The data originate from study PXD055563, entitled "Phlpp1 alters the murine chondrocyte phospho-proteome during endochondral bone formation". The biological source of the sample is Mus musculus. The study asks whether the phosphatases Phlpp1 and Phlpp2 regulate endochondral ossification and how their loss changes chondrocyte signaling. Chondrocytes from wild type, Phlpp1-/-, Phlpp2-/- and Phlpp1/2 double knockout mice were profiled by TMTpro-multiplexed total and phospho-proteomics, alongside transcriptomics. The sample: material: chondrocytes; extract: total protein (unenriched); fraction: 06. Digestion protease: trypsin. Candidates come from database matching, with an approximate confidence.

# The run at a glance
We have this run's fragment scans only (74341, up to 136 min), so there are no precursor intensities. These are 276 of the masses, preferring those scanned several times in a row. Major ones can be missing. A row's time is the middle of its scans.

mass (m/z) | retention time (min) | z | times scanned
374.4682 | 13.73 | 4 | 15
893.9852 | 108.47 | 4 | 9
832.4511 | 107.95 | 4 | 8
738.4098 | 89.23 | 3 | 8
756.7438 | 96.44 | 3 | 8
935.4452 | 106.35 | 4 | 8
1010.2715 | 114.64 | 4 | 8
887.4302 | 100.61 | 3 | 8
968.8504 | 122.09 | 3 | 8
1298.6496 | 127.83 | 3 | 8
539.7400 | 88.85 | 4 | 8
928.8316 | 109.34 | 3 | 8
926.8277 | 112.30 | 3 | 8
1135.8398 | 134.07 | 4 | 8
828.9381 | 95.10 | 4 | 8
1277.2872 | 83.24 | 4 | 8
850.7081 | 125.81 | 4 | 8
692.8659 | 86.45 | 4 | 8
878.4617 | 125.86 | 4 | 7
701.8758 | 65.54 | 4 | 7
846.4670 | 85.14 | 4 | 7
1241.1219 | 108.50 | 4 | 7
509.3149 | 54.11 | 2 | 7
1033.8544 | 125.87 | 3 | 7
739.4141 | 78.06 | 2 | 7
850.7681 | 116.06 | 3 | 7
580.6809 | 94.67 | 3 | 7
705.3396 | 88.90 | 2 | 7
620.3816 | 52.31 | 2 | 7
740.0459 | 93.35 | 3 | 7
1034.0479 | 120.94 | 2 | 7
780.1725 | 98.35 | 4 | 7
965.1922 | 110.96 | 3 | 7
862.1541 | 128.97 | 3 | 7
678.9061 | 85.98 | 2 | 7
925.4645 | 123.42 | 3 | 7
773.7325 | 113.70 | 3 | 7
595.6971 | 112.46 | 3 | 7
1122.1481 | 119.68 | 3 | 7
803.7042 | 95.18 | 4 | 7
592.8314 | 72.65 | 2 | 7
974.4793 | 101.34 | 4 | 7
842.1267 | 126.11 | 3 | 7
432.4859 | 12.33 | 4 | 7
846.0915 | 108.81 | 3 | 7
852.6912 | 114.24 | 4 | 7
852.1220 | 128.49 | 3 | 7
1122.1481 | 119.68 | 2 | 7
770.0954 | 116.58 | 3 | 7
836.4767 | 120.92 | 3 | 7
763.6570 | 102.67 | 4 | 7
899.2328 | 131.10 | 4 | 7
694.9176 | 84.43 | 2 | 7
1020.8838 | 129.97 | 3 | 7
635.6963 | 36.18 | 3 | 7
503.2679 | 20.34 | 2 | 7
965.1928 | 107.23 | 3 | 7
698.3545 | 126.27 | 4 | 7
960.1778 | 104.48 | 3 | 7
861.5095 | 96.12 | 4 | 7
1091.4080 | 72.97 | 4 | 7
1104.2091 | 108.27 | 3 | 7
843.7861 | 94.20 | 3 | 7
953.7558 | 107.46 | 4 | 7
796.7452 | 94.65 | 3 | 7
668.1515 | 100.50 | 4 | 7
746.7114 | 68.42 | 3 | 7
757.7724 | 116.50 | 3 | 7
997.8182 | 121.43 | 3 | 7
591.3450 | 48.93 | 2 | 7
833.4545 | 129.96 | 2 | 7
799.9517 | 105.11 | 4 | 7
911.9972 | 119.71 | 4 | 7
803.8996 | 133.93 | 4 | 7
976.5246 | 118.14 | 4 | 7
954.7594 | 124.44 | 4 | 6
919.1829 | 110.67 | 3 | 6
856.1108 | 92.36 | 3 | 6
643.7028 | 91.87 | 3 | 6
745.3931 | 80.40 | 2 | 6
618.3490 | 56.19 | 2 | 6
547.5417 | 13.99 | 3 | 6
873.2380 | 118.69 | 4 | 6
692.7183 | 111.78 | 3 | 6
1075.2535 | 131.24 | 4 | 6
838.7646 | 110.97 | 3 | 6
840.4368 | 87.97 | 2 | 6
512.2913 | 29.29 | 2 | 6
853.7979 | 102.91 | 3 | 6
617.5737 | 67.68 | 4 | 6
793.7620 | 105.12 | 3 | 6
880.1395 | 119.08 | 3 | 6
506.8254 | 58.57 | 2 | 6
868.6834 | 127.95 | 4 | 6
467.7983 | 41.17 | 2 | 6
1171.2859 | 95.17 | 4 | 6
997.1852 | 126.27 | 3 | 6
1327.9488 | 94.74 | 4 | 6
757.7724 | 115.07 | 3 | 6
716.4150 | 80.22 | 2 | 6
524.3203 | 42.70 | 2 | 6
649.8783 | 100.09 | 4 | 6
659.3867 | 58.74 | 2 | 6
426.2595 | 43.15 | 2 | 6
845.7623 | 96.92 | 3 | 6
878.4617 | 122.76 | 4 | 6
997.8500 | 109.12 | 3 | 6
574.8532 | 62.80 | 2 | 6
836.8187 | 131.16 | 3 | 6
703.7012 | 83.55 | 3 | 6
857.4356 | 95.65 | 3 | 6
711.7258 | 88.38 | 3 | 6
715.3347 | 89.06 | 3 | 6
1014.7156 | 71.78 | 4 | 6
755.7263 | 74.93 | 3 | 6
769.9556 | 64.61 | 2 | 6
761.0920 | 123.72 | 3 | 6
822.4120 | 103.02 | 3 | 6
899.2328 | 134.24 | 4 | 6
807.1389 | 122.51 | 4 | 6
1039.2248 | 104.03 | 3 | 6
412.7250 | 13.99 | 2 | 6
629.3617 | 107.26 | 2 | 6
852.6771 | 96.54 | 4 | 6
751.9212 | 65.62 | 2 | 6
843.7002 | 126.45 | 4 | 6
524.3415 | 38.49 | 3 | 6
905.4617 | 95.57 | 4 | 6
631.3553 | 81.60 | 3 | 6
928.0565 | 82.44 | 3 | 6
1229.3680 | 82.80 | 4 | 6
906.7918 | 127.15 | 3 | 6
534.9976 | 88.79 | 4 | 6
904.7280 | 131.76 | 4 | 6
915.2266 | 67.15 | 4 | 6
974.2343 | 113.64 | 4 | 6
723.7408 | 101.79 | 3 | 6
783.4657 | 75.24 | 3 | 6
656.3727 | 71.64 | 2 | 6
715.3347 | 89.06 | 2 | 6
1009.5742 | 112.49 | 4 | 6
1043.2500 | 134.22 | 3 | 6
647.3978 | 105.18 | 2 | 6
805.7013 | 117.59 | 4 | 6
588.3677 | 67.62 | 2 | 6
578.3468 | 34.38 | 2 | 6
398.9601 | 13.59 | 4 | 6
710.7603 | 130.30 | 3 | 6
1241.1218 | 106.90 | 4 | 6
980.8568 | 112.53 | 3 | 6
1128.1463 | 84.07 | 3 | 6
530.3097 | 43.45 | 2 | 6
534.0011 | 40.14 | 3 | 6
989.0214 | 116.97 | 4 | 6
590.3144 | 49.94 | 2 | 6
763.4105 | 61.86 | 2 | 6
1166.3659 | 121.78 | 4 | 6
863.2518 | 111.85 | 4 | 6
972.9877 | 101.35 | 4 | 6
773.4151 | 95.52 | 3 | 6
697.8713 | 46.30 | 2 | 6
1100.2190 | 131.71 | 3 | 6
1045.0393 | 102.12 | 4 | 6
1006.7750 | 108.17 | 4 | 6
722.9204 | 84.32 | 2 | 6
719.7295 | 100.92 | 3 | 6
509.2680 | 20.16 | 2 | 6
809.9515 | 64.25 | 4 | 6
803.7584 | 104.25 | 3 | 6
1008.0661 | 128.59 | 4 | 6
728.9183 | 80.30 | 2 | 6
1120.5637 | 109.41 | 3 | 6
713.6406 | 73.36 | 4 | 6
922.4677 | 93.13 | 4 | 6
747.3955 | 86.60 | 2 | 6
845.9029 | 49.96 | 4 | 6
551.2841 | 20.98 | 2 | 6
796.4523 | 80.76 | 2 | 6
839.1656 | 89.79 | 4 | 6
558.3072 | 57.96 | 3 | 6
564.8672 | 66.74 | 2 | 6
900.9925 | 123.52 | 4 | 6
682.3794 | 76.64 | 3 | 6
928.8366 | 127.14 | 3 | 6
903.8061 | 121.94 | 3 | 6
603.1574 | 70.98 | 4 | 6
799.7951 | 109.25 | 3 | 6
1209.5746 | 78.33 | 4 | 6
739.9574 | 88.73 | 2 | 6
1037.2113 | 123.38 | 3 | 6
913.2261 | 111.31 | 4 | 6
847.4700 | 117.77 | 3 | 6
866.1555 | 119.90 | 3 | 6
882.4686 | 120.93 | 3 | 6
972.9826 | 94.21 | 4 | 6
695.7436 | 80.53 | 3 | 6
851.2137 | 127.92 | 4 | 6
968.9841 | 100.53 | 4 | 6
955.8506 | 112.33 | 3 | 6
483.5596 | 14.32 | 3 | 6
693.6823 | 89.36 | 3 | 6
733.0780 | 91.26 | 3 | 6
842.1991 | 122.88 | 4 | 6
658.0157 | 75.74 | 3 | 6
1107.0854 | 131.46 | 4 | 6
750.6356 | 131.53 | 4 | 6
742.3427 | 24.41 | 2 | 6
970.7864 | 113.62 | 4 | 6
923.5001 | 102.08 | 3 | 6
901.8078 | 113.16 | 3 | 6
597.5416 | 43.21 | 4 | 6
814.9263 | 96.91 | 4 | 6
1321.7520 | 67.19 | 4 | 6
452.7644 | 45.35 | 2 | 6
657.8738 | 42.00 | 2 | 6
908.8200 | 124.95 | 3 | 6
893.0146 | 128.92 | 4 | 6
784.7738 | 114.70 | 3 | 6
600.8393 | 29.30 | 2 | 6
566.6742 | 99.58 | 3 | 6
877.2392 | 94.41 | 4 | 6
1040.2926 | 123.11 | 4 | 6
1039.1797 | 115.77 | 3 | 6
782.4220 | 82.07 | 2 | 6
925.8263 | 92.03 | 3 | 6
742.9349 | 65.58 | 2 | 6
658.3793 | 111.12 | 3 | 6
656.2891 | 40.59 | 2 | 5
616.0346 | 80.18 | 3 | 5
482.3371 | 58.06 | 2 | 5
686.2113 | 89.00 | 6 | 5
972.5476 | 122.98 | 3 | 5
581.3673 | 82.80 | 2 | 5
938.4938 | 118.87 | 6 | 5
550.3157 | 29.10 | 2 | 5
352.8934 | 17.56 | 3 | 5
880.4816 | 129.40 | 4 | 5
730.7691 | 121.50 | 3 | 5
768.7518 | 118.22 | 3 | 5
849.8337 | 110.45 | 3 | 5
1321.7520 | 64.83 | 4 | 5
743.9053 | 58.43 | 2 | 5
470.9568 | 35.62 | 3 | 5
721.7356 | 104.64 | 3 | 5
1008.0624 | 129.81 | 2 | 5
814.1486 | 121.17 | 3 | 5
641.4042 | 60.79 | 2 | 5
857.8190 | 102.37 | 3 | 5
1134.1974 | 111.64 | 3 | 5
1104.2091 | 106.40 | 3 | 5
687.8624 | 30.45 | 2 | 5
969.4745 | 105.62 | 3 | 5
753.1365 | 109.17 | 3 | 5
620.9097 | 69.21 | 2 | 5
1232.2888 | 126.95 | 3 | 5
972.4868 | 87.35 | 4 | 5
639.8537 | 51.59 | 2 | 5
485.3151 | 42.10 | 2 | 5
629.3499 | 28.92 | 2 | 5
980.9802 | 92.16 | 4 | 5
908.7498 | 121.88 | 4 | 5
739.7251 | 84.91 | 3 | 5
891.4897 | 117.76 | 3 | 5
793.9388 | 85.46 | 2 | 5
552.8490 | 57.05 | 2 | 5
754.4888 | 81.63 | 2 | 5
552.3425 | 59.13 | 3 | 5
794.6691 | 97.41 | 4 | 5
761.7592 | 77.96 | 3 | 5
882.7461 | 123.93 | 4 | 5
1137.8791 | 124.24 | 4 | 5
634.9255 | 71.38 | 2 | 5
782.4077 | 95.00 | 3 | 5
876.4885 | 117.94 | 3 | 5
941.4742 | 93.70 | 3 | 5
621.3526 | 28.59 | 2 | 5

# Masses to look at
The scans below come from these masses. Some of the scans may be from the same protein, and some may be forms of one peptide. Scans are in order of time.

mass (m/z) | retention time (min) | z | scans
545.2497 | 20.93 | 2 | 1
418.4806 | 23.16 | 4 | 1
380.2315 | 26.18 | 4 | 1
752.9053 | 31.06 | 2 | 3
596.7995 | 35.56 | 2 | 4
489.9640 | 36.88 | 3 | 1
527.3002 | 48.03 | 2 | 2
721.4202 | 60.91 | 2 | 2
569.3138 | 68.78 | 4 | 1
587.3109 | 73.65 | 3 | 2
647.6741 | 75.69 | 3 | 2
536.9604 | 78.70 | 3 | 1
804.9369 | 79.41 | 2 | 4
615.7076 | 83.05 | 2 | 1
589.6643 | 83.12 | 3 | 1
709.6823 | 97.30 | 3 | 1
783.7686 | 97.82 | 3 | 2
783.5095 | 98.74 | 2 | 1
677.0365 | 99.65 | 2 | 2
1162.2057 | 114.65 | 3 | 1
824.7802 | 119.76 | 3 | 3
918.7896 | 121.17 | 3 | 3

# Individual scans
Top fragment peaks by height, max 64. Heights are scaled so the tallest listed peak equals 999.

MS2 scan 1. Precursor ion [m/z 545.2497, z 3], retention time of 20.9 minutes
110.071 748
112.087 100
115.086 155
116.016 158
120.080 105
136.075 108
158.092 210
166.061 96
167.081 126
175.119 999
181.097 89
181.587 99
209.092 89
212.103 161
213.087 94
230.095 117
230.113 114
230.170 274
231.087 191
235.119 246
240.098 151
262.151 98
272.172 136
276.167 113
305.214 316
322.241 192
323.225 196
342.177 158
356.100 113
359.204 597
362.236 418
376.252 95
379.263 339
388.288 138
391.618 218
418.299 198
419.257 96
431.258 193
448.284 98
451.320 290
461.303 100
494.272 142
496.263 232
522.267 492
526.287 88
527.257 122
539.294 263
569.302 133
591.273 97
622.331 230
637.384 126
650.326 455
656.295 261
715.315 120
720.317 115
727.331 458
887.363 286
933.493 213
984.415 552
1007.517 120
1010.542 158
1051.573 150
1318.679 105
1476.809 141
Assigned peaks: [(110.071, "imm H"), (112.087, "imm R-NH3"), (158.092, "y1-NH3"), (175.119, "y1"), (235.119, "int. HP"), (262.151, "y2"), (305.214, "whole tag"), (342.177, "y3-NH3"), (359.204, "y3"), (362.236, "b1"), (494.272, "a2"), (496.263, "y4"), (522.267, "b2"), (622.331, "a3"), (650.326, "b3"), (656.295, "y5"), (727.331, "y6"), (887.363, "y7"), (984.415, "y8")]
Candidate peptides:
  (tmtpro)-GC(cam)QPC(cam)AC(cam)HPSR: confident, 99%
Source protein: Laminin subunit beta-2 (Lamb2, Q61292)

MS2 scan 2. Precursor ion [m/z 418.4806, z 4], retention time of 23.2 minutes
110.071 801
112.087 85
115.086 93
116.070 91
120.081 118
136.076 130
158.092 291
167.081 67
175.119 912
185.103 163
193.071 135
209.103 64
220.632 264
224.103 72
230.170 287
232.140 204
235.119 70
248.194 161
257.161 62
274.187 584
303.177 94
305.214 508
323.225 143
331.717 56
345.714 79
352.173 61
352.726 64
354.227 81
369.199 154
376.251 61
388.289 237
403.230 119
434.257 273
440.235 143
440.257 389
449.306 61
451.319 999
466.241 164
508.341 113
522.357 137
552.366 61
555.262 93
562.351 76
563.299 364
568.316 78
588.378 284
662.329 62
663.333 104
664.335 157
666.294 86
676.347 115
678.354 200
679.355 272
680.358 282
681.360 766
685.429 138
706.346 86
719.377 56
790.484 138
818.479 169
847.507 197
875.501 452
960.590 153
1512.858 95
Assigned peaks: [(110.071, "imm H"), (112.087, "imm R-NH3"), (158.092, "y1-NH3"), (175.119, "y1"), (185.103, "y3++"), (232.140, "y2"), (305.214, "whole tag"), (345.714, "b4++"), (352.173, "y3-NH3"), (369.199, "y3"), (440.235, "y4"), (555.262, "y5"), (666.294, "y6-NH3"), (790.484, "a5"), (818.479, "b5"), (847.507, "a6"), (875.501, "b6")]
Candidate peptides:
  (tmtpro)-RGTAQGLQDAHGR: confident, 99%
Source protein: tRNA endonuclease ANKZF1 (Ankzf1, Q80UU1)

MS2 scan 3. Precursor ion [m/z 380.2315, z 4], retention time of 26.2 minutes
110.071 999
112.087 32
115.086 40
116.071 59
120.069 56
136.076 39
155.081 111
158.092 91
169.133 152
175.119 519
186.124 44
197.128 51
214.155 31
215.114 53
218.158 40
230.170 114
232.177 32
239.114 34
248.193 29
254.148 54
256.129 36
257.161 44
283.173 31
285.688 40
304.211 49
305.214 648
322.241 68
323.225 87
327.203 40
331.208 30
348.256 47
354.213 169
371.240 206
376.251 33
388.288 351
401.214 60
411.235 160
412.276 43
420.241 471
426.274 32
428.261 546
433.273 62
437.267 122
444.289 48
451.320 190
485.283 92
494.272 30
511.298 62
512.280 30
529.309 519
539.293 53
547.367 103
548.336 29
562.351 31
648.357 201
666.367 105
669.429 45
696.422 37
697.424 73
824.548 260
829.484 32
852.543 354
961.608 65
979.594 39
Assigned peaks: [(110.071, "imm H"), (112.087, "imm R-NH3"), (155.081, "int. GP"), (158.092, "y1-NH3"), (169.133, "int. PV-CO"), (175.119, "y1"), (186.124, "y3++"), (197.128, "int. PV"), (239.114, "int. HT"), (254.148, "int. GPV"), (256.129, "int. TGP"), (257.161, "y2-NH3"), (305.214, "whole tag"), (354.213, "y3-NH3"), (371.240, "y3"), (411.235, "y4-NH3"), (420.241, "b1"), (428.261, "y4"), (511.298, "y5-H2O"), (512.280, "y5-NH3"), (529.309, "y5"), (648.357, "y6-H2O"), (666.367, "y6"), (824.548, "a2"), (852.543, "b2"), (961.608, "a3")]
Candidate peptides:
  (tmtpro)-DK(tmtpro)HTGPVR: confident, 99%
Source protein: Protein transport protein Sec31A (Sec31a, Q3UPL0)

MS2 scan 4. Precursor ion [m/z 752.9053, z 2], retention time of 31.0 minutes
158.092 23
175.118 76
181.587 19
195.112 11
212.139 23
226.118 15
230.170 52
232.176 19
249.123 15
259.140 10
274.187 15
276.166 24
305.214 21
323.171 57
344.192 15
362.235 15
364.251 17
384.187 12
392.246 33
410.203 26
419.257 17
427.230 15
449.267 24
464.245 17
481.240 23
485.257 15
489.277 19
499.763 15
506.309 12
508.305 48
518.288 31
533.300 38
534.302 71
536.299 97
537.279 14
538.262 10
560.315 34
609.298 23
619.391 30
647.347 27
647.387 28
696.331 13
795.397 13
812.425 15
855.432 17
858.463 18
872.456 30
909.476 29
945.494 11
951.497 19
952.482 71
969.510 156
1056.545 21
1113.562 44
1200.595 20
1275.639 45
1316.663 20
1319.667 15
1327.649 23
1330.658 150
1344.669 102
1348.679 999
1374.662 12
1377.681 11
Assigned peaks: [(158.092, "y1-NH3"), (175.118, "y1"), (274.187, "y2"), (305.214, "whole tag"), (323.171, "int. PPQ"), (344.192, "y3-NH3"), (364.251, "a1"), (384.187, "int. PQSA"), (392.246, "b1"), (410.203, "int. SPPQ"), (449.267, "b2"), (481.240, "int. PPQSA"), (485.257, "y10++"), (489.277, "y5"), (508.305, "a3"), (518.288, "b3-H2O"), (536.299, "b3"), (538.262, "int. PPQSAG"), (560.315, "y6"), (647.347, "y7"), (855.432, "y9-NH3"), (858.463, "b6"), (872.456, "y9"), (945.494, "b7"), (951.497, "y10-H2O"), (952.482, "y10-NH3"), (969.510, "y10"), (1056.545, "y11"), (1113.562, "y12")]
Candidate peptides:
  (tmtpro)-SGSPPQSAGASVR: confident, 99%
Source protein: Neogenin (Neo1, P97798)

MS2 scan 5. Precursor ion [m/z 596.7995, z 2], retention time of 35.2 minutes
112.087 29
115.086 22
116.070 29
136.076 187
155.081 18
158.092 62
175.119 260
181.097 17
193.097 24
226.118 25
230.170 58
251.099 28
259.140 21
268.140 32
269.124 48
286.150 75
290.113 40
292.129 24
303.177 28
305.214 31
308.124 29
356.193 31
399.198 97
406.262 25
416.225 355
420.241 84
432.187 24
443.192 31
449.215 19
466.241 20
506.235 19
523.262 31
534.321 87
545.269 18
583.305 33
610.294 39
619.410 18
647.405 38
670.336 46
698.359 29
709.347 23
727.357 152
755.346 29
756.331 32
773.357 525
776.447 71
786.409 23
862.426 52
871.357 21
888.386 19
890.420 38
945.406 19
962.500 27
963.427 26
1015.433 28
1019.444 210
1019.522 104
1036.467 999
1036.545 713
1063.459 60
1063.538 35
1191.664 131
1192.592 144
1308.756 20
Assigned peaks: [(112.087, "imm R-NH3"), (136.076, "imm Y"), (158.092, "y1-NH3"), (175.119, "y1"), (286.150, "y2-NH3"), (290.113, "int. YSG-H2O"), (303.177, "y2"), (305.214, "whole tag"), (308.124, "int. YSG"), (420.241, "b1"), (449.215, "y3-NH3"), (466.241, "y3"), (506.235, "y4-NH3"), (523.262, "y4"), (583.305, "b2"), (610.294, "y5"), (670.336, "b3"), (709.347, "b4-H2O"), (727.357, "b4"), (755.346, "y6-H2O"), (756.331, "y6-NH3"), (773.357, "y6"), (862.426, "a5"), (890.420, "b5"), (1192.592, "p")]
Candidate peptides:
  (tmtpro)-DYSGYQR: confident, 99%
Source protein: Caprin-1 (Caprin1, Q60865)

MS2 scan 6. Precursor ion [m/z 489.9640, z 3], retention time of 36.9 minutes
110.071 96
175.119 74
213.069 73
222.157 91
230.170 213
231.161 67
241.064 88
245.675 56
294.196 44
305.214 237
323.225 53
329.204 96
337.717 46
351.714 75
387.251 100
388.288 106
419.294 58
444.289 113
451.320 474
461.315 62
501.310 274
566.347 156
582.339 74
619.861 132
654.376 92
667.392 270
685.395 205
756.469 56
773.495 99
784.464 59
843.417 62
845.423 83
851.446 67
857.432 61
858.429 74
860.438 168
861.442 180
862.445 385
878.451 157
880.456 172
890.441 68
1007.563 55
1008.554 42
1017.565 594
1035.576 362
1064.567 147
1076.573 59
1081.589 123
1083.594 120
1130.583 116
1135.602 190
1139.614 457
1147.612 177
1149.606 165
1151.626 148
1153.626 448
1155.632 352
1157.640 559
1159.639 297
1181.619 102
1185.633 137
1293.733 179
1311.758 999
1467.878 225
Assigned peaks: [(231.161, "b1++"), (305.214, "whole tag"), (351.714, "b4++"), (451.320, "y1"), (461.315, "b1"), (501.310, "b2-NH3"), (566.347, "y2"), (667.392, "y3"), (685.395, "b4-NH3"), (784.464, "b5-NH3"), (1007.563, "y7"), (1017.565, "b7"), (1467.878, "p")]
Candidate peptides:
  (tmtpro)-RGPSVTDK(tmtpro): confident, 99%
Source protein: Peptidyl-prolyl cis-trans isomerase C (Ppic, P30412)

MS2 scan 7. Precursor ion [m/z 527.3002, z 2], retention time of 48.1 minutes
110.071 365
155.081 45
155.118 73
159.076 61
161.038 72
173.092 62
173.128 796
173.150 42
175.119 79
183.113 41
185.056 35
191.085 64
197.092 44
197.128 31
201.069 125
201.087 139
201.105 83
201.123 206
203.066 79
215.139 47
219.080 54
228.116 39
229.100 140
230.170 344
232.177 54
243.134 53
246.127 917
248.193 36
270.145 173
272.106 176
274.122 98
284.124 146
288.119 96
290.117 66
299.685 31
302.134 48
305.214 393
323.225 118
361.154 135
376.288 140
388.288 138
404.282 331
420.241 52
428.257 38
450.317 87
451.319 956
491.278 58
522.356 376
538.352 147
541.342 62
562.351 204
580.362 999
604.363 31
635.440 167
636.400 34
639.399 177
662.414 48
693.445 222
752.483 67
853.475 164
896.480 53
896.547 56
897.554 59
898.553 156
Assigned peaks: [(191.085, "a2"), (201.069, "b2-H2O"), (219.080, "b2"), (272.106, "b3-H2O"), (290.117, "b3"), (305.214, "whole tag"), (451.319, "y1"), (522.356, "y2"), (635.440, "y3")]
Candidate peptides:
  MSAELAK(tmtpro): fairly confident, 95%
Source protein: La-related protein 1 (Larp1, Q6ZQ58)

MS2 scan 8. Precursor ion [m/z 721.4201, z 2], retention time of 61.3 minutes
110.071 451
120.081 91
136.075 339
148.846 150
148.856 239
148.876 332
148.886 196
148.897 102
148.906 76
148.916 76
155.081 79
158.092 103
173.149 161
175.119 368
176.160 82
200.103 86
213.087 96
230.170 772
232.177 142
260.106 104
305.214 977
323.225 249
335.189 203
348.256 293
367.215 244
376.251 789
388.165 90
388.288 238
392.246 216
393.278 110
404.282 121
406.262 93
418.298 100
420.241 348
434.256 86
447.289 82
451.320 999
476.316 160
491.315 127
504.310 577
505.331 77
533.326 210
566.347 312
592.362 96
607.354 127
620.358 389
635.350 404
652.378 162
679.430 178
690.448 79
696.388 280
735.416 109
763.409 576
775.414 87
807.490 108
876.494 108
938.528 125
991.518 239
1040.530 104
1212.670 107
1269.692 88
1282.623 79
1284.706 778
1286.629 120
Assigned peaks: [(305.214, "whole tag"), (348.256, "a1"), (376.251, "b1"), (388.165, "int. QMQ"), (451.320, "y1"), (476.316, "a2"), (504.310, "b2"), (566.347, "y2"), (607.354, "a3"), (635.350, "b3"), (679.430, "y3"), (735.416, "a4"), (763.409, "b4"), (807.490, "y4"), (876.494, "b5"), (938.528, "y5"), (991.518, "b6")]
Candidate peptides:
  (tmtpro)-AQMQIDK(tmtpro): confident, 99%
Source protein: UPF0606 protein KIAA1549 (Kiaa1549, Q68FD9)

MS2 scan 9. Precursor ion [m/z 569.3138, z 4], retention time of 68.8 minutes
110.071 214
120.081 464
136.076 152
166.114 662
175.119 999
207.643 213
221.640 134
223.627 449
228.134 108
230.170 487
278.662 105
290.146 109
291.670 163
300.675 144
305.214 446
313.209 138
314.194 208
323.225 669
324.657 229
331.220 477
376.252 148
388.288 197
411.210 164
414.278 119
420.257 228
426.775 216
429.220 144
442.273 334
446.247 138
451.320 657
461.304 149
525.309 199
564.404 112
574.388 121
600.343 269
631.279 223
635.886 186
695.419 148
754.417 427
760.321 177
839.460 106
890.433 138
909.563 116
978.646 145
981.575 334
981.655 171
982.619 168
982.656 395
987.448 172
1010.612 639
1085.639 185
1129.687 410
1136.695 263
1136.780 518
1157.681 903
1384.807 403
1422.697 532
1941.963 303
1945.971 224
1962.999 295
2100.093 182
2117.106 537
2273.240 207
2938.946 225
Assigned peaks: [(120.081, "imm F"), (166.114, "y2++"), (175.119, "y1"), (223.627, "y3++"), (228.134, "int. LN"), (305.214, "whole tag"), (313.209, "y2-H2O"), (314.194, "y2-NH3"), (324.657, "y5++"), (331.220, "y2"), (426.775, "b2++"), (429.220, "y3-NH3"), (446.247, "y3"), (631.279, "y5-NH3"), (635.886, "b6++"), (760.321, "y6-NH3"), (890.433, "y7"), (909.563, "b3"), (982.619, "a4"), (987.448, "y8-NH3"), (1010.612, "b4"), (1129.687, "a5"), (1157.681, "b5"), (1384.807, "b7"), (1422.697, "y12")]
Candidate peptides:
  (tmtpro)-K(tmtpro)DGTFLNLESDDRR: confident, 99%
Source protein: Neogenin (Neo1, P97798)

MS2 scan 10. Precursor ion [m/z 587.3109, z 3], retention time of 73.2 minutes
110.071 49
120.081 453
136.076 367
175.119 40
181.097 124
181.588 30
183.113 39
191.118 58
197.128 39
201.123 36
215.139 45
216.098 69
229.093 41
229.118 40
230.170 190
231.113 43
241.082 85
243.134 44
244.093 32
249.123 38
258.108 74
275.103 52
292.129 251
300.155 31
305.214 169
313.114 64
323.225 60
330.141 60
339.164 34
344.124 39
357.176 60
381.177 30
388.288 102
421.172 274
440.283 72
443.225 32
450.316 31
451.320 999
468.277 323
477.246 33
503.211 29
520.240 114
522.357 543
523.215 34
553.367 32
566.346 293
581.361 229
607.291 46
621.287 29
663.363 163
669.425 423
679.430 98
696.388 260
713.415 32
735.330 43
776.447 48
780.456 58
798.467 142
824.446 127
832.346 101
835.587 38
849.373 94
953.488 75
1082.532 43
Assigned peaks: [(120.081, "imm F"), (136.076, "imm Y"), (183.113, "int. VT-H2O"), (201.123, "int. VT"), (215.139, "int. LE-CO"), (216.098, "int. TN"), (229.093, "int. NN"), (229.118, "int. EV"), (243.134, "int. LE"), (258.108, "int. QE"), (275.103, "b2-NH3"), (292.129, "b2"), (305.214, "whole tag"), (330.141, "int. TNN"), (339.164, "int. QEV-H2O"), (357.176, "int. QEV"), (421.172, "b3"), (443.225, "int. TNNL"), (451.320, "y1"), (503.211, "b4-NH3"), (520.240, "b4"), (522.357, "y2"), (621.287, "b5"), (669.425, "y3"), (735.330, "b6"), (780.456, "y4-H2O"), (798.467, "y4"), (832.346, "b7-NH3"), (849.373, "b7")]
Candidate peptides:
  YQEVTNNLEFAK(tmtpro): confident, 99%
Source protein: Caprin-1 (Caprin1, Q60865)

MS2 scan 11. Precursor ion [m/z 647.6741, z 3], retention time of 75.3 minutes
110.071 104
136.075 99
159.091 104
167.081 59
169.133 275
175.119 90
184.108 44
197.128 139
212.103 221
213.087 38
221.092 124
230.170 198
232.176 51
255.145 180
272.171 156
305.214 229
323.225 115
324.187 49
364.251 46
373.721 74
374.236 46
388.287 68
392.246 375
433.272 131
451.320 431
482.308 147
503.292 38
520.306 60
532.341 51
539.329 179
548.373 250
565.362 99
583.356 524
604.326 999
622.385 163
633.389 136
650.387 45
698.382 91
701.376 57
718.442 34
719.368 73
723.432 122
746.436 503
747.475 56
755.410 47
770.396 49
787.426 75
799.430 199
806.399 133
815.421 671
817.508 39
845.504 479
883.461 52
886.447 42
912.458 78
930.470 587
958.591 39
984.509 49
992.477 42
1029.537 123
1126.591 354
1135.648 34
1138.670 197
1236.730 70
Assigned peaks: [(169.133, "int. PV-CO"), (175.119, "y1"), (184.108, "int. PN-CO"), (197.128, "int. PV"), (212.103, "int. PN"), (213.087, "int. PD"), (255.145, "y2-NH3"), (272.171, "y2"), (305.214, "whole tag"), (364.251, "a1"), (392.246, "b1"), (482.308, "y4"), (583.356, "y5"), (604.326, "b3"), (698.382, "y6"), (701.376, "b4"), (787.426, "a5"), (799.430, "y7"), (815.421, "b5"), (930.470, "y8"), (1029.537, "y9"), (1126.591, "y10")]
Candidate peptides:
  (tmtpro)-SPDPNPVMTDTPIPR: confident, 99%
Source protein: Neogenin (Neo1, P97798)

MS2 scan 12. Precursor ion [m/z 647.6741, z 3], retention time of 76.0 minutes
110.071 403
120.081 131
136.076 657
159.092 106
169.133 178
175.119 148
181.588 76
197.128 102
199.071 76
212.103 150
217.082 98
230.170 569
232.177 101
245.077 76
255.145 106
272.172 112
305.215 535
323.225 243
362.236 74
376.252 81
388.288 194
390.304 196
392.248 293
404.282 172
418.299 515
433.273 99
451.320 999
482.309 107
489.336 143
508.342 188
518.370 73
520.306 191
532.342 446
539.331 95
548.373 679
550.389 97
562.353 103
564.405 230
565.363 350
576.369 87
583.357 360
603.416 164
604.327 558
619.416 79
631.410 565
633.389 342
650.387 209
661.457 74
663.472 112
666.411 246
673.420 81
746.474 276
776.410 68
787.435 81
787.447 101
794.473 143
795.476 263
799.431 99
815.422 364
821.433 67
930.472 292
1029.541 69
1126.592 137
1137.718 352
The same precursor as scan 11. Recurring here: scan 11's y1, y2, y4, y5, y7, y8, y9 and y10.
Assigned peaks: [(175.119, "y1"), (255.145, "y2-NH3"), (272.172, "y2"), (305.215, "whole tag"), (392.248, "b1"), (482.309, "y4"), (583.357, "y5"), (604.327, "b3"), (799.431, "y7"), (815.422, "b5"), (930.472, "y8"), (1029.541, "y9"), (1126.592, "y10")]
Candidate peptides:
  (tmtpro)-SPDPNPVMTDTPIPR: confident, 99%
Source protein: Neogenin (Neo1, P97798)

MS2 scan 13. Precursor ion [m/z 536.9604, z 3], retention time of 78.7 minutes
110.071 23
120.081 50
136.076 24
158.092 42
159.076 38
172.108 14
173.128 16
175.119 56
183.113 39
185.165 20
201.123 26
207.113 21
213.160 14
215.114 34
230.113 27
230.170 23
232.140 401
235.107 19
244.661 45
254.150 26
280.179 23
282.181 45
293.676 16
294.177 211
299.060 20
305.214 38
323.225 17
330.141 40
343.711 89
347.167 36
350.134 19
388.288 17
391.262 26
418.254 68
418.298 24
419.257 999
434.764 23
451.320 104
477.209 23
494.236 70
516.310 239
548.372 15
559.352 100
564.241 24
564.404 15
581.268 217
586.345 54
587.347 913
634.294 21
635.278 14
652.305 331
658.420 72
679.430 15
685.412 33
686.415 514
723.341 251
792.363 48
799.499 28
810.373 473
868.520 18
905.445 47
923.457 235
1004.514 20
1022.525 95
Assigned peaks: [(120.081, "imm F"), (158.092, "y1-NH3"), (159.076, "int. SA"), (173.128, "int. LS-CO"), (175.119, "y1"), (183.113, "int. LS-H2O"), (185.165, "int. VL-CO"), (201.123, "int. LS"), (207.113, "int. SF-CO"), (213.160, "int. VL"), (215.114, "y2-NH3"), (230.113, "int. SAA"), (232.140, "y2"), (235.107, "int. SF"), (305.214, "whole tag"), (330.141, "y3-NH3"), (347.167, "y3"), (350.134, "int. SFD"), (391.262, "a1"), (419.257, "b1"), (477.209, "y4-NH3"), (494.236, "y4"), (516.310, "b2"), (559.352, "a3"), (564.241, "y5-NH3"), (581.268, "y5"), (587.347, "b3"), (634.294, "y6-H2O"), (635.278, "y6-NH3"), (652.305, "y6"), (658.420, "a4"), (686.415, "b4"), (723.341, "y7"), (792.363, "y8-H2O"), (799.499, "b5"), (810.373, "y8"), (868.520, "b6-H2O"), (905.445, "y9-H2O"), (923.457, "y9"), (1004.514, "y10-H2O"), (1022.525, "y10")]
Candidate peptides:
  (tmtpro)-NPAVLSAASFDGR: confident, 99%
Source protein: Protein transport protein Sec31A (Sec31a, Q3UPL0)

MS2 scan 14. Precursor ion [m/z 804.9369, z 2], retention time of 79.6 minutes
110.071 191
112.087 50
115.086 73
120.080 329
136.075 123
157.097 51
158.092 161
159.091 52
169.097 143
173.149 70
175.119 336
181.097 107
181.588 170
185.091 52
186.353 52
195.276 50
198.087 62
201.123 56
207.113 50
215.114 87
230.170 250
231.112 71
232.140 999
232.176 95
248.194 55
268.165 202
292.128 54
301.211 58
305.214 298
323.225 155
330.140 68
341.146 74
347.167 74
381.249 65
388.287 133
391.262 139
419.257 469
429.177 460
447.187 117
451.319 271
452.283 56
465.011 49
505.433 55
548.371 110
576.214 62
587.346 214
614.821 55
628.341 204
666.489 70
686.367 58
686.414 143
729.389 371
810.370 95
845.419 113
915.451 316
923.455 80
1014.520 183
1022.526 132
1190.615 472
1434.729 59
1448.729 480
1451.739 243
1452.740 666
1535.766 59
Same neutral mass as scan 13, at another charge. The peaks in common include scan 13's b3, b4, y1, y2, y3, y8, y9 and y10.
Assigned peaks: [(112.087, "imm R-NH3"), (120.080, "imm F"), (158.092, "y1-NH3"), (175.119, "y1"), (215.114, "y2-NH3"), (232.140, "y2"), (268.165, "int. PAV"), (305.214, "whole tag"), (330.140, "y3-NH3"), (347.167, "y3"), (381.249, "int. PAVL"), (391.262, "a1"), (419.257, "b1"), (587.346, "b3"), (686.414, "b4"), (810.370, "y8"), (923.455, "y9"), (1022.526, "y10"), (1190.615, "y12")]
Candidate peptides:
  (tmtpro)-NPAVLSAASFDGR: confident, 99%
Source protein: Protein transport protein Sec31A (Sec31a, Q3UPL0)

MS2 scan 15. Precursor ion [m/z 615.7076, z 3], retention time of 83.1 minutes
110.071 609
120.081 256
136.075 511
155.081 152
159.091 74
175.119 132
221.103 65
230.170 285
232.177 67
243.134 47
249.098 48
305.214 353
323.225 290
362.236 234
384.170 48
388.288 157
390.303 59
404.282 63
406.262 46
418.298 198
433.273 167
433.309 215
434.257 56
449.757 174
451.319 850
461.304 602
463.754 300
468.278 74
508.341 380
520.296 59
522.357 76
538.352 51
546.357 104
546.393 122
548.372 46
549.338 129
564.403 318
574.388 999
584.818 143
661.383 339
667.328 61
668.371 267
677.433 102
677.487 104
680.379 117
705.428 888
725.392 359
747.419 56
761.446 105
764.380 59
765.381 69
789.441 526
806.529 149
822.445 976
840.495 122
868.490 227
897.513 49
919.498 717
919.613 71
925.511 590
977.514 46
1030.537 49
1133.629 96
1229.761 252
Assigned peaks: [(110.071, "imm H"), (305.214, "whole tag"), (433.273, "b1"), (433.309, "y1-H2O"), (451.319, "y1"), (463.754, "b5++"), (520.296, "b6++"), (546.357, "b2"), (546.393, "y2-H2O"), (564.403, "y2"), (584.818, "b7++"), (661.383, "b3"), (677.487, "y3"), (761.446, "a4"), (789.441, "b4"), (806.529, "y4"), (919.613, "y5")]
Candidate peptides:
  (tmtpro)-QLDQHLEILK(tmtpro): confident, 99%
Source protein: Laminin subunit beta-2 (Lamb2, Q61292)
Probable co-eluting peptide: (tmtpro)-GVLMYGPPGC(cam)GK(tmtpro), 3+, precursor 615.34. Ions: b2 461.304, y2 508.341, b3 574.388, y3 668.371, b4 705.428, y4 725.392, y5 822.445, b5 868.490, y6 919.498, b6 925.511

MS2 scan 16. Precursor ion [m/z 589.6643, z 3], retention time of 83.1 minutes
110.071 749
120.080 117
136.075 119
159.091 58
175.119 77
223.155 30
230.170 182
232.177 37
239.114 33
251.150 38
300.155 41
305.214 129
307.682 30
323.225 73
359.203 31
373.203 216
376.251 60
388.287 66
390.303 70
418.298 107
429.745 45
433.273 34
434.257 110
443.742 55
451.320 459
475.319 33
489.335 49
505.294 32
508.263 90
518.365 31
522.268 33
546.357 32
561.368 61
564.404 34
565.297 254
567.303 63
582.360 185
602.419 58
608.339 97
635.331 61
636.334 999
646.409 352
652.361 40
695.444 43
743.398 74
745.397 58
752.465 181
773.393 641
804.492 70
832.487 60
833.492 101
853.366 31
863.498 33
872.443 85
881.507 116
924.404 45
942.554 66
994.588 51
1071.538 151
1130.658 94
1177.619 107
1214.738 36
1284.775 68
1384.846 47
Assigned peaks: [(110.071, "imm H"), (223.155, "int. HL-CO"), (251.150, "int. HL"), (300.155, "int. LEG"), (305.214, "whole tag"), (434.257, "b1"), (443.742, "b5++"), (451.320, "y1"), (508.263, "b6++"), (565.297, "b2"), (582.360, "y2"), (608.339, "a3"), (636.334, "b3"), (695.444, "y3"), (745.397, "a4"), (752.465, "y4"), (773.393, "b4"), (863.498, "y5-H2O"), (881.507, "y5"), (994.588, "y6")]
Candidate peptides:
  (tmtpro)-EMAHLEGLMK(tmtpro): confident, 99%
Source protein: Neogenin (Neo1, P97798)

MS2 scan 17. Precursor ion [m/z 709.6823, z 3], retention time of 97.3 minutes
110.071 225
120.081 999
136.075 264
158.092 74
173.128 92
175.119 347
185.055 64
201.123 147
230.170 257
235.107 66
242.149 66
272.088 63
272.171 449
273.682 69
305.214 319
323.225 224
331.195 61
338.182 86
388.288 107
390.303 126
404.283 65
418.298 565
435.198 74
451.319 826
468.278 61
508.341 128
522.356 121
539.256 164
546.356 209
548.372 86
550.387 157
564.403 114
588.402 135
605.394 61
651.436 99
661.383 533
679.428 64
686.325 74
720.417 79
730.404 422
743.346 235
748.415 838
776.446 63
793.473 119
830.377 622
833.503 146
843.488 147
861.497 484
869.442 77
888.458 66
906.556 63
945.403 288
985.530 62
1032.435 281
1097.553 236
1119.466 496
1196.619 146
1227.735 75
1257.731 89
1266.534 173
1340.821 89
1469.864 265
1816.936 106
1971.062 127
Assigned peaks: [(120.081, "imm F"), (136.075, "imm Y"), (158.092, "y1-NH3"), (173.128, "int. SL-CO"), (175.119, "y1"), (201.123, "int. SL"), (235.107, "int. FS"), (305.214, "whole tag"), (338.182, "y2"), (390.303, "a1"), (418.298, "b1"), (435.198, "y3-NH3"), (539.256, "y4"), (546.356, "b2"), (661.383, "b3"), (686.325, "y5"), (720.417, "a4"), (730.404, "b4-H2O"), (743.346, "y6"), (748.415, "b4"), (830.377, "y7"), (833.503, "a5"), (843.488, "b5-H2O"), (861.497, "b5"), (945.403, "y8"), (1032.435, "y9"), (1119.466, "y10"), (1266.534, "y11")]
Candidate peptides:
  (tmtpro)-LQDSLFSSDSGFSNYR: confident, 99%
Source protein: Diacylglycerol O-acyltransferase 1 (Dgat1, Q9Z2A7)

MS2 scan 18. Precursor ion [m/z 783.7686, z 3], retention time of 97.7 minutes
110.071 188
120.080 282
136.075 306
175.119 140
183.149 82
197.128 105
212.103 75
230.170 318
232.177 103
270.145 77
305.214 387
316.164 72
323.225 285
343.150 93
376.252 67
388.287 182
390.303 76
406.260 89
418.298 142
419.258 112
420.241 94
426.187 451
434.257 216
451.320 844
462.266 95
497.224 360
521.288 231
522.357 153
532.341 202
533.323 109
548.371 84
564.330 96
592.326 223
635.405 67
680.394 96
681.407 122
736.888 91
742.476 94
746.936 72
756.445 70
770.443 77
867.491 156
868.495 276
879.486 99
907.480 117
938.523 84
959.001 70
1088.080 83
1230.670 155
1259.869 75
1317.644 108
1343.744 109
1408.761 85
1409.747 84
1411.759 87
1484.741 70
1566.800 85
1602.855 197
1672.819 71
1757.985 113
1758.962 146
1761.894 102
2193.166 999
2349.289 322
Assigned peaks: [(120.080, "imm F"), (305.214, "whole tag"), (316.164, "int. APF"), (406.260, "a1"), (434.257, "b1"), (451.320, "y1"), (521.288, "b2"), (522.357, "y2"), (564.330, "a3"), (592.326, "b3"), (879.486, "y14++"), (907.480, "b6"), (1230.670, "y9"), (1343.744, "y10"), (1757.985, "y14"), (2349.289, "p")]
Candidate peptides:
  (tmtpro)-ESAPFAVIGSNTVVEAK(tmtpro), carrying a sodium ion in place of a proton (+21.982 Da) at an undetermined site: fairly confident, 90%
Source protein: Septin-5 (Septin5, Q9Z2Q6)

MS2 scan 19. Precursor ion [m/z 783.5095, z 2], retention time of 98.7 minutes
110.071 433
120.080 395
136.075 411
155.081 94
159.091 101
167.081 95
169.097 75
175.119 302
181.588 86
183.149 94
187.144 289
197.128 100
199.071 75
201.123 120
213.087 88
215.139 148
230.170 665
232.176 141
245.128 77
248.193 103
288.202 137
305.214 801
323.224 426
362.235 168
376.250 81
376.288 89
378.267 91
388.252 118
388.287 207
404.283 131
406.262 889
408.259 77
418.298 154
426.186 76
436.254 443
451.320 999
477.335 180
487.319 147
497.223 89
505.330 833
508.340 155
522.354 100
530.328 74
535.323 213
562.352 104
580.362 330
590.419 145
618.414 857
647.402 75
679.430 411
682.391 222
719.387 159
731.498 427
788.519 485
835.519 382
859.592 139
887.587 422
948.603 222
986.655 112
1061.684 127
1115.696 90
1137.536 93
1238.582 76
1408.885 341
Assigned peaks: [(305.214, "whole tag"), (378.267, "a1"), (406.262, "b1"), (451.320, "y1"), (477.335, "a2"), (487.319, "b2-H2O"), (505.330, "b2"), (562.352, "y2-H2O"), (580.362, "y2"), (590.419, "a3"), (618.414, "b3"), (679.430, "y3"), (731.498, "b4"), (788.519, "b5"), (835.519, "y5"), (859.592, "a6"), (887.587, "b6"), (948.603, "y6"), (986.655, "b7"), (1061.684, "y7"), (1115.696, "b8")]
Candidate peptides:
  (tmtpro)-TVLLGVVEK(tmtpro): confident, 99%
Source protein: UPF0606 protein KIAA1549 (Kiaa1549, Q68FD9)

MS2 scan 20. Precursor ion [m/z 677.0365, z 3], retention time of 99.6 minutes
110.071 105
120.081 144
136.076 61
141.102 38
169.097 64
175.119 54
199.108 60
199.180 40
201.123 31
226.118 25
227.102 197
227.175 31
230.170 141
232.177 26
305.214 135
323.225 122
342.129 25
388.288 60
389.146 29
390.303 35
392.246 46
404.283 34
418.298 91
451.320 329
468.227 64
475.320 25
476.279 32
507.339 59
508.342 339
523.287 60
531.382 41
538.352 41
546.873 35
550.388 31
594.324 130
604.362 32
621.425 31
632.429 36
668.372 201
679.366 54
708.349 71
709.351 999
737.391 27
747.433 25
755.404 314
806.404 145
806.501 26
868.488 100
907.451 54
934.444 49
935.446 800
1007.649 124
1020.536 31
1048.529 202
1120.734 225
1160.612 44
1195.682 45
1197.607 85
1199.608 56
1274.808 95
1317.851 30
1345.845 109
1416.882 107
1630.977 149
Assigned peaks: [(199.108, "int. PE-CO"), (199.180, "int. LL-CO"), (201.123, "int. LS"), (227.102, "int. PE"), (227.175, "int. LL"), (305.214, "whole tag"), (342.129, "int. DPE"), (392.246, "b1"), (451.320, "y1"), (508.342, "y2"), (523.287, "b2"), (594.324, "b3"), (668.372, "y3"), (709.351, "b4"), (737.391, "y4-H2O"), (755.404, "y4"), (806.404, "b5"), (868.488, "y5"), (907.451, "a6"), (935.446, "b6"), (1020.536, "a7"), (1048.529, "b7")]
Candidate peptides:
  (tmtpro)-SMADPELLLSC(cam)GK(tmtpro): confident, 99%
Source protein: Protein transport protein Sec31A (Sec31a, Q3UPL0)

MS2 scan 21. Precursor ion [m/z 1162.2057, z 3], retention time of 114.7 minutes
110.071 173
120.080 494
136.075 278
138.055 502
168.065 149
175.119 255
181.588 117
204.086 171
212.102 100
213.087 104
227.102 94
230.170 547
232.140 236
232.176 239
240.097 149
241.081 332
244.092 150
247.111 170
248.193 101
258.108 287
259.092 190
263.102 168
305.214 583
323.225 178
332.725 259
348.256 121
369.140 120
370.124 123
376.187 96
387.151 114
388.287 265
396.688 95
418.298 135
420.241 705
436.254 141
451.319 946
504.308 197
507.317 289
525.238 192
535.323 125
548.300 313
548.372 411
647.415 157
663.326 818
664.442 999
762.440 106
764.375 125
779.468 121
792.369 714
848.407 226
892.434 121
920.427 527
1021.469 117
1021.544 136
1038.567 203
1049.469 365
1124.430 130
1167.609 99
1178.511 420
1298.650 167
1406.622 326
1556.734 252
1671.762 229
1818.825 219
Assigned peaks: [(120.080, "imm F"), (240.097, "int. EQ-H2O"), (241.081, "int. EE-H2O"), (244.092, "int. QD"), (258.108, "int. EQ"), (259.092, "int. EE"), (263.102, "int. DF"), (305.214, "whole tag"), (332.725, "y3++"), (369.140, "int. EQE-H2O"), (376.187, "int. LDF"), (387.151, "int. EQE"), (420.241, "b1"), (451.319, "y1"), (548.300, "b2"), (647.415, "y3-NH3"), (663.326, "b3"), (664.442, "y3"), (762.440, "y4-NH3"), (764.375, "a4"), (779.468, "y4"), (792.369, "b4"), (892.434, "a5"), (920.427, "b5"), (1021.469, "a6"), (1021.544, "y6-NH3"), (1038.567, "y6"), (1049.469, "b6"), (1167.609, "y7"), (1178.511, "b7"), (1298.650, "y8"), (1406.622, "b9"), (1556.734, "y10"), (1671.762, "y11"), (1818.825, "y12")]
Candidate peptides:
  (tmtpro)-DQDEQEELDFLFDEEMEQMDGRK(tmtpro): confident, 99%
Source protein: La-related protein 1 (Larp1, Q6ZQ58)

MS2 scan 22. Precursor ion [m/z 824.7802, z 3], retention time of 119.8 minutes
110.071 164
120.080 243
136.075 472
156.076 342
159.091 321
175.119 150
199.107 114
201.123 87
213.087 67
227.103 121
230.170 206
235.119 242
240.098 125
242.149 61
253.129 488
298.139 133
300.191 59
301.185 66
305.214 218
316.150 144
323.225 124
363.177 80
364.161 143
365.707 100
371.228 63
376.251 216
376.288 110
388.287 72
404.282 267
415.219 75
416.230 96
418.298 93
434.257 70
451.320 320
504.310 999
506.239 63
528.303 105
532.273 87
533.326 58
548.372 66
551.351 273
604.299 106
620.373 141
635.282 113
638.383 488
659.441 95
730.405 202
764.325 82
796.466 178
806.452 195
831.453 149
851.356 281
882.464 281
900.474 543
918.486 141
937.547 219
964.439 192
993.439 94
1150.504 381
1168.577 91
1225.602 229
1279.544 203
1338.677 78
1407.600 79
Assigned peaks: [(110.071, "imm H"), (136.075, "imm Y"), (156.076, "y1"), (235.119, "y2-H2O"), (253.129, "y2"), (298.139, "int. IDS-H2O"), (300.191, "int. SLV"), (305.214, "whole tag"), (316.150, "int. IDS"), (363.177, "y3-H2O"), (364.161, "y3-NH3"), (371.228, "int. SGLL"), (376.251, "b1"), (415.219, "int. DSLV"), (504.310, "b2"), (730.405, "b4"), (831.453, "b5"), (900.474, "b6-H2O"), (918.486, "b6"), (1168.577, "b8"), (1225.602, "b9"), (1338.677, "b10")]
Candidate peptides:
  (tmtpro)-AQPETSYSGLLIDSLVLQPH: confident, 99%
Source protein: Laminin subunit beta-2 (Lamb2, Q61292)

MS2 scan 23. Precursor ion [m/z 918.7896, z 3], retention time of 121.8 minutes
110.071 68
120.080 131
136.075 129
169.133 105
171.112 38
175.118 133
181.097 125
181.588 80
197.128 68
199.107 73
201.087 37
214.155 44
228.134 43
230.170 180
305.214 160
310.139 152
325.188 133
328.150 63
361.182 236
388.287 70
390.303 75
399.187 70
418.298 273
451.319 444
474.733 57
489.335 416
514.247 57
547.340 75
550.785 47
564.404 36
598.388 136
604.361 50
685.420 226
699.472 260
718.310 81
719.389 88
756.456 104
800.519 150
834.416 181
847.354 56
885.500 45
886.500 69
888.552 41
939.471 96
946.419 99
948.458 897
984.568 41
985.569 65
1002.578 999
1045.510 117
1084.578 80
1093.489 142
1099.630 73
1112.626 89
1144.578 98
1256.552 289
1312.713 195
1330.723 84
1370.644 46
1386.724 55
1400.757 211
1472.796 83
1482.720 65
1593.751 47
Assigned peaks: [(120.080, "imm F"), (136.075, "imm Y"), (175.118, "y1"), (181.097, "y3++"), (305.214, "whole tag"), (325.188, "int. PVQ"), (361.182, "y3"), (390.303, "a1"), (418.298, "b1"), (547.340, "b2"), (604.361, "b3"), (718.310, "y6"), (719.389, "b4"), (834.416, "b5"), (847.354, "y7"), (946.419, "y8"), (948.458, "b6"), (1045.510, "b7"), (1093.489, "y9"), (1144.578, "b8"), (1256.552, "y10"), (1482.720, "y12"), (1593.751, "y13-NH3")]
Candidate peptides:
  (tmtpro)-LEGDDNPVQLIYFVENQDGER: confident, 99%
Source protein: UPF0606 protein KIAA1549 (Kiaa1549, Q68FD9)
Probable co-eluting peptide: (tmtpro)-LAPITSDPTEAAAVGAVEASFK(tmtpro), 3+, precursor 918.51. Ions: y1 451.319, b2 489.335, y2 598.388, y3 685.420, b4 699.472, y4 756.456, b5 800.519, y5 885.500, y6 984.568, b7 1002.578, b8 1099.630, y8 1112.626, b11 1400.757

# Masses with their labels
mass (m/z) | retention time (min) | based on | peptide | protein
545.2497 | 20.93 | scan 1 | (tmtpro)-GC(cam)QPC(cam)AC(cam)HPSR | Lamb2
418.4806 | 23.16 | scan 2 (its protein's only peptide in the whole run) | (tmtpro)-RGTAQGLQDAHGR | Ankzf1 (rests on one peptide)
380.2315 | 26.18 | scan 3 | (tmtpro)-DK(tmtpro)HTGPVR | Sec31a
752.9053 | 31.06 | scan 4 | (tmtpro)-SGSPPQSAGASVR | Neo1
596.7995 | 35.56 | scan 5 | (tmtpro)-DYSGYQR | Caprin1
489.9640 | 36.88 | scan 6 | (tmtpro)-RGPSVTDK(tmtpro) | Ppic
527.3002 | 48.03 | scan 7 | MSAELAK(tmtpro) | Larp1
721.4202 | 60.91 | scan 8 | (tmtpro)-AQMQIDK(tmtpro) | Kiaa1549
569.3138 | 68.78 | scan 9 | (tmtpro)-K(tmtpro)DGTFLNLESDDRR | Neo1
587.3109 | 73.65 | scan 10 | YQEVTNNLEFAK(tmtpro) | Caprin1
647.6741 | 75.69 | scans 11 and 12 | (tmtpro)-SPDPNPVMTDTPIPR | Neo1
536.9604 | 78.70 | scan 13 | (tmtpro)-NPAVLSAASFDGR | Sec31a
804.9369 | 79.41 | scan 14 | (tmtpro)-NPAVLSAASFDGR | Sec31a
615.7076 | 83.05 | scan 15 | (tmtpro)-QLDQHLEILK(tmtpro) | Lamb2
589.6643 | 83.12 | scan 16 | (tmtpro)-EMAHLEGLMK(tmtpro) | Neo1
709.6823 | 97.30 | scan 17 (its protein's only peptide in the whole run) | (tmtpro)-LQDSLFSSDSGFSNYR | Dgat1 (rests on one peptide)
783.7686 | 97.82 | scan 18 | (tmtpro)-ESAPFAVIGSNTVVEAK(tmtpro) plus a sodium ion in place of a proton (+21.982 Da), site not determined | Septin5
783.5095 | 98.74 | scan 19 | (tmtpro)-TVLLGVVEK(tmtpro) | Kiaa1549
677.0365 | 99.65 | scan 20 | (tmtpro)-SMADPELLLSC(cam)GK(tmtpro) | Sec31a
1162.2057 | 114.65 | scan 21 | (tmtpro)-DQDEQEELDFLFDEEMEQMDGRK(tmtpro) | Larp1
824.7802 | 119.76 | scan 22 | (tmtpro)-AQPETSYSGLLIDSLVLQPH | Lamb2
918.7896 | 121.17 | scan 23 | (tmtpro)-LEGDDNPVQLIYFVENQDGER | Kiaa1549

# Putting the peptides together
- Scans 1, 15 and 22: 3 peptides of Laminin subunit beta-2 (Lamb2, Q61292). These scans cover residues 705-724, 1092-1102 and 1314-1323 of its 1799 residues.
- Scans 3, 13, 14 and 20: 3 peptides of Protein transport protein Sec31A (Sec31a, Q3UPL0). These scans cover residues 119-126, 269-281 and 315-327 of its 1230 residues.
- Scans 4, 9, 11, 12 and 16: 4 peptides of Neogenin (Neo1, P97798). These scans cover residues 47-59, 99-112, 1209-1223 and 1475-1484 of its 1492 residues.
- Scans 5 and 10: 2 peptides of Caprin-1 (Caprin1, Q60865). These scans cover residues 97-108 and 659-665 of its 707 residues.
- Scans 7 and 21: 2 peptides of La-related protein 1 (Larp1, Q6ZQ58). These scans cover residues 575-597 and 648-654 of its 1072 residues.
- Scans 8, 19 and 23: 3 peptides of UPF0606 protein KIAA1549 (Kiaa1549, Q68FD9). These scans cover residues 1162-1170, 1219-1239 and 1557-1563 of its 1940 residues.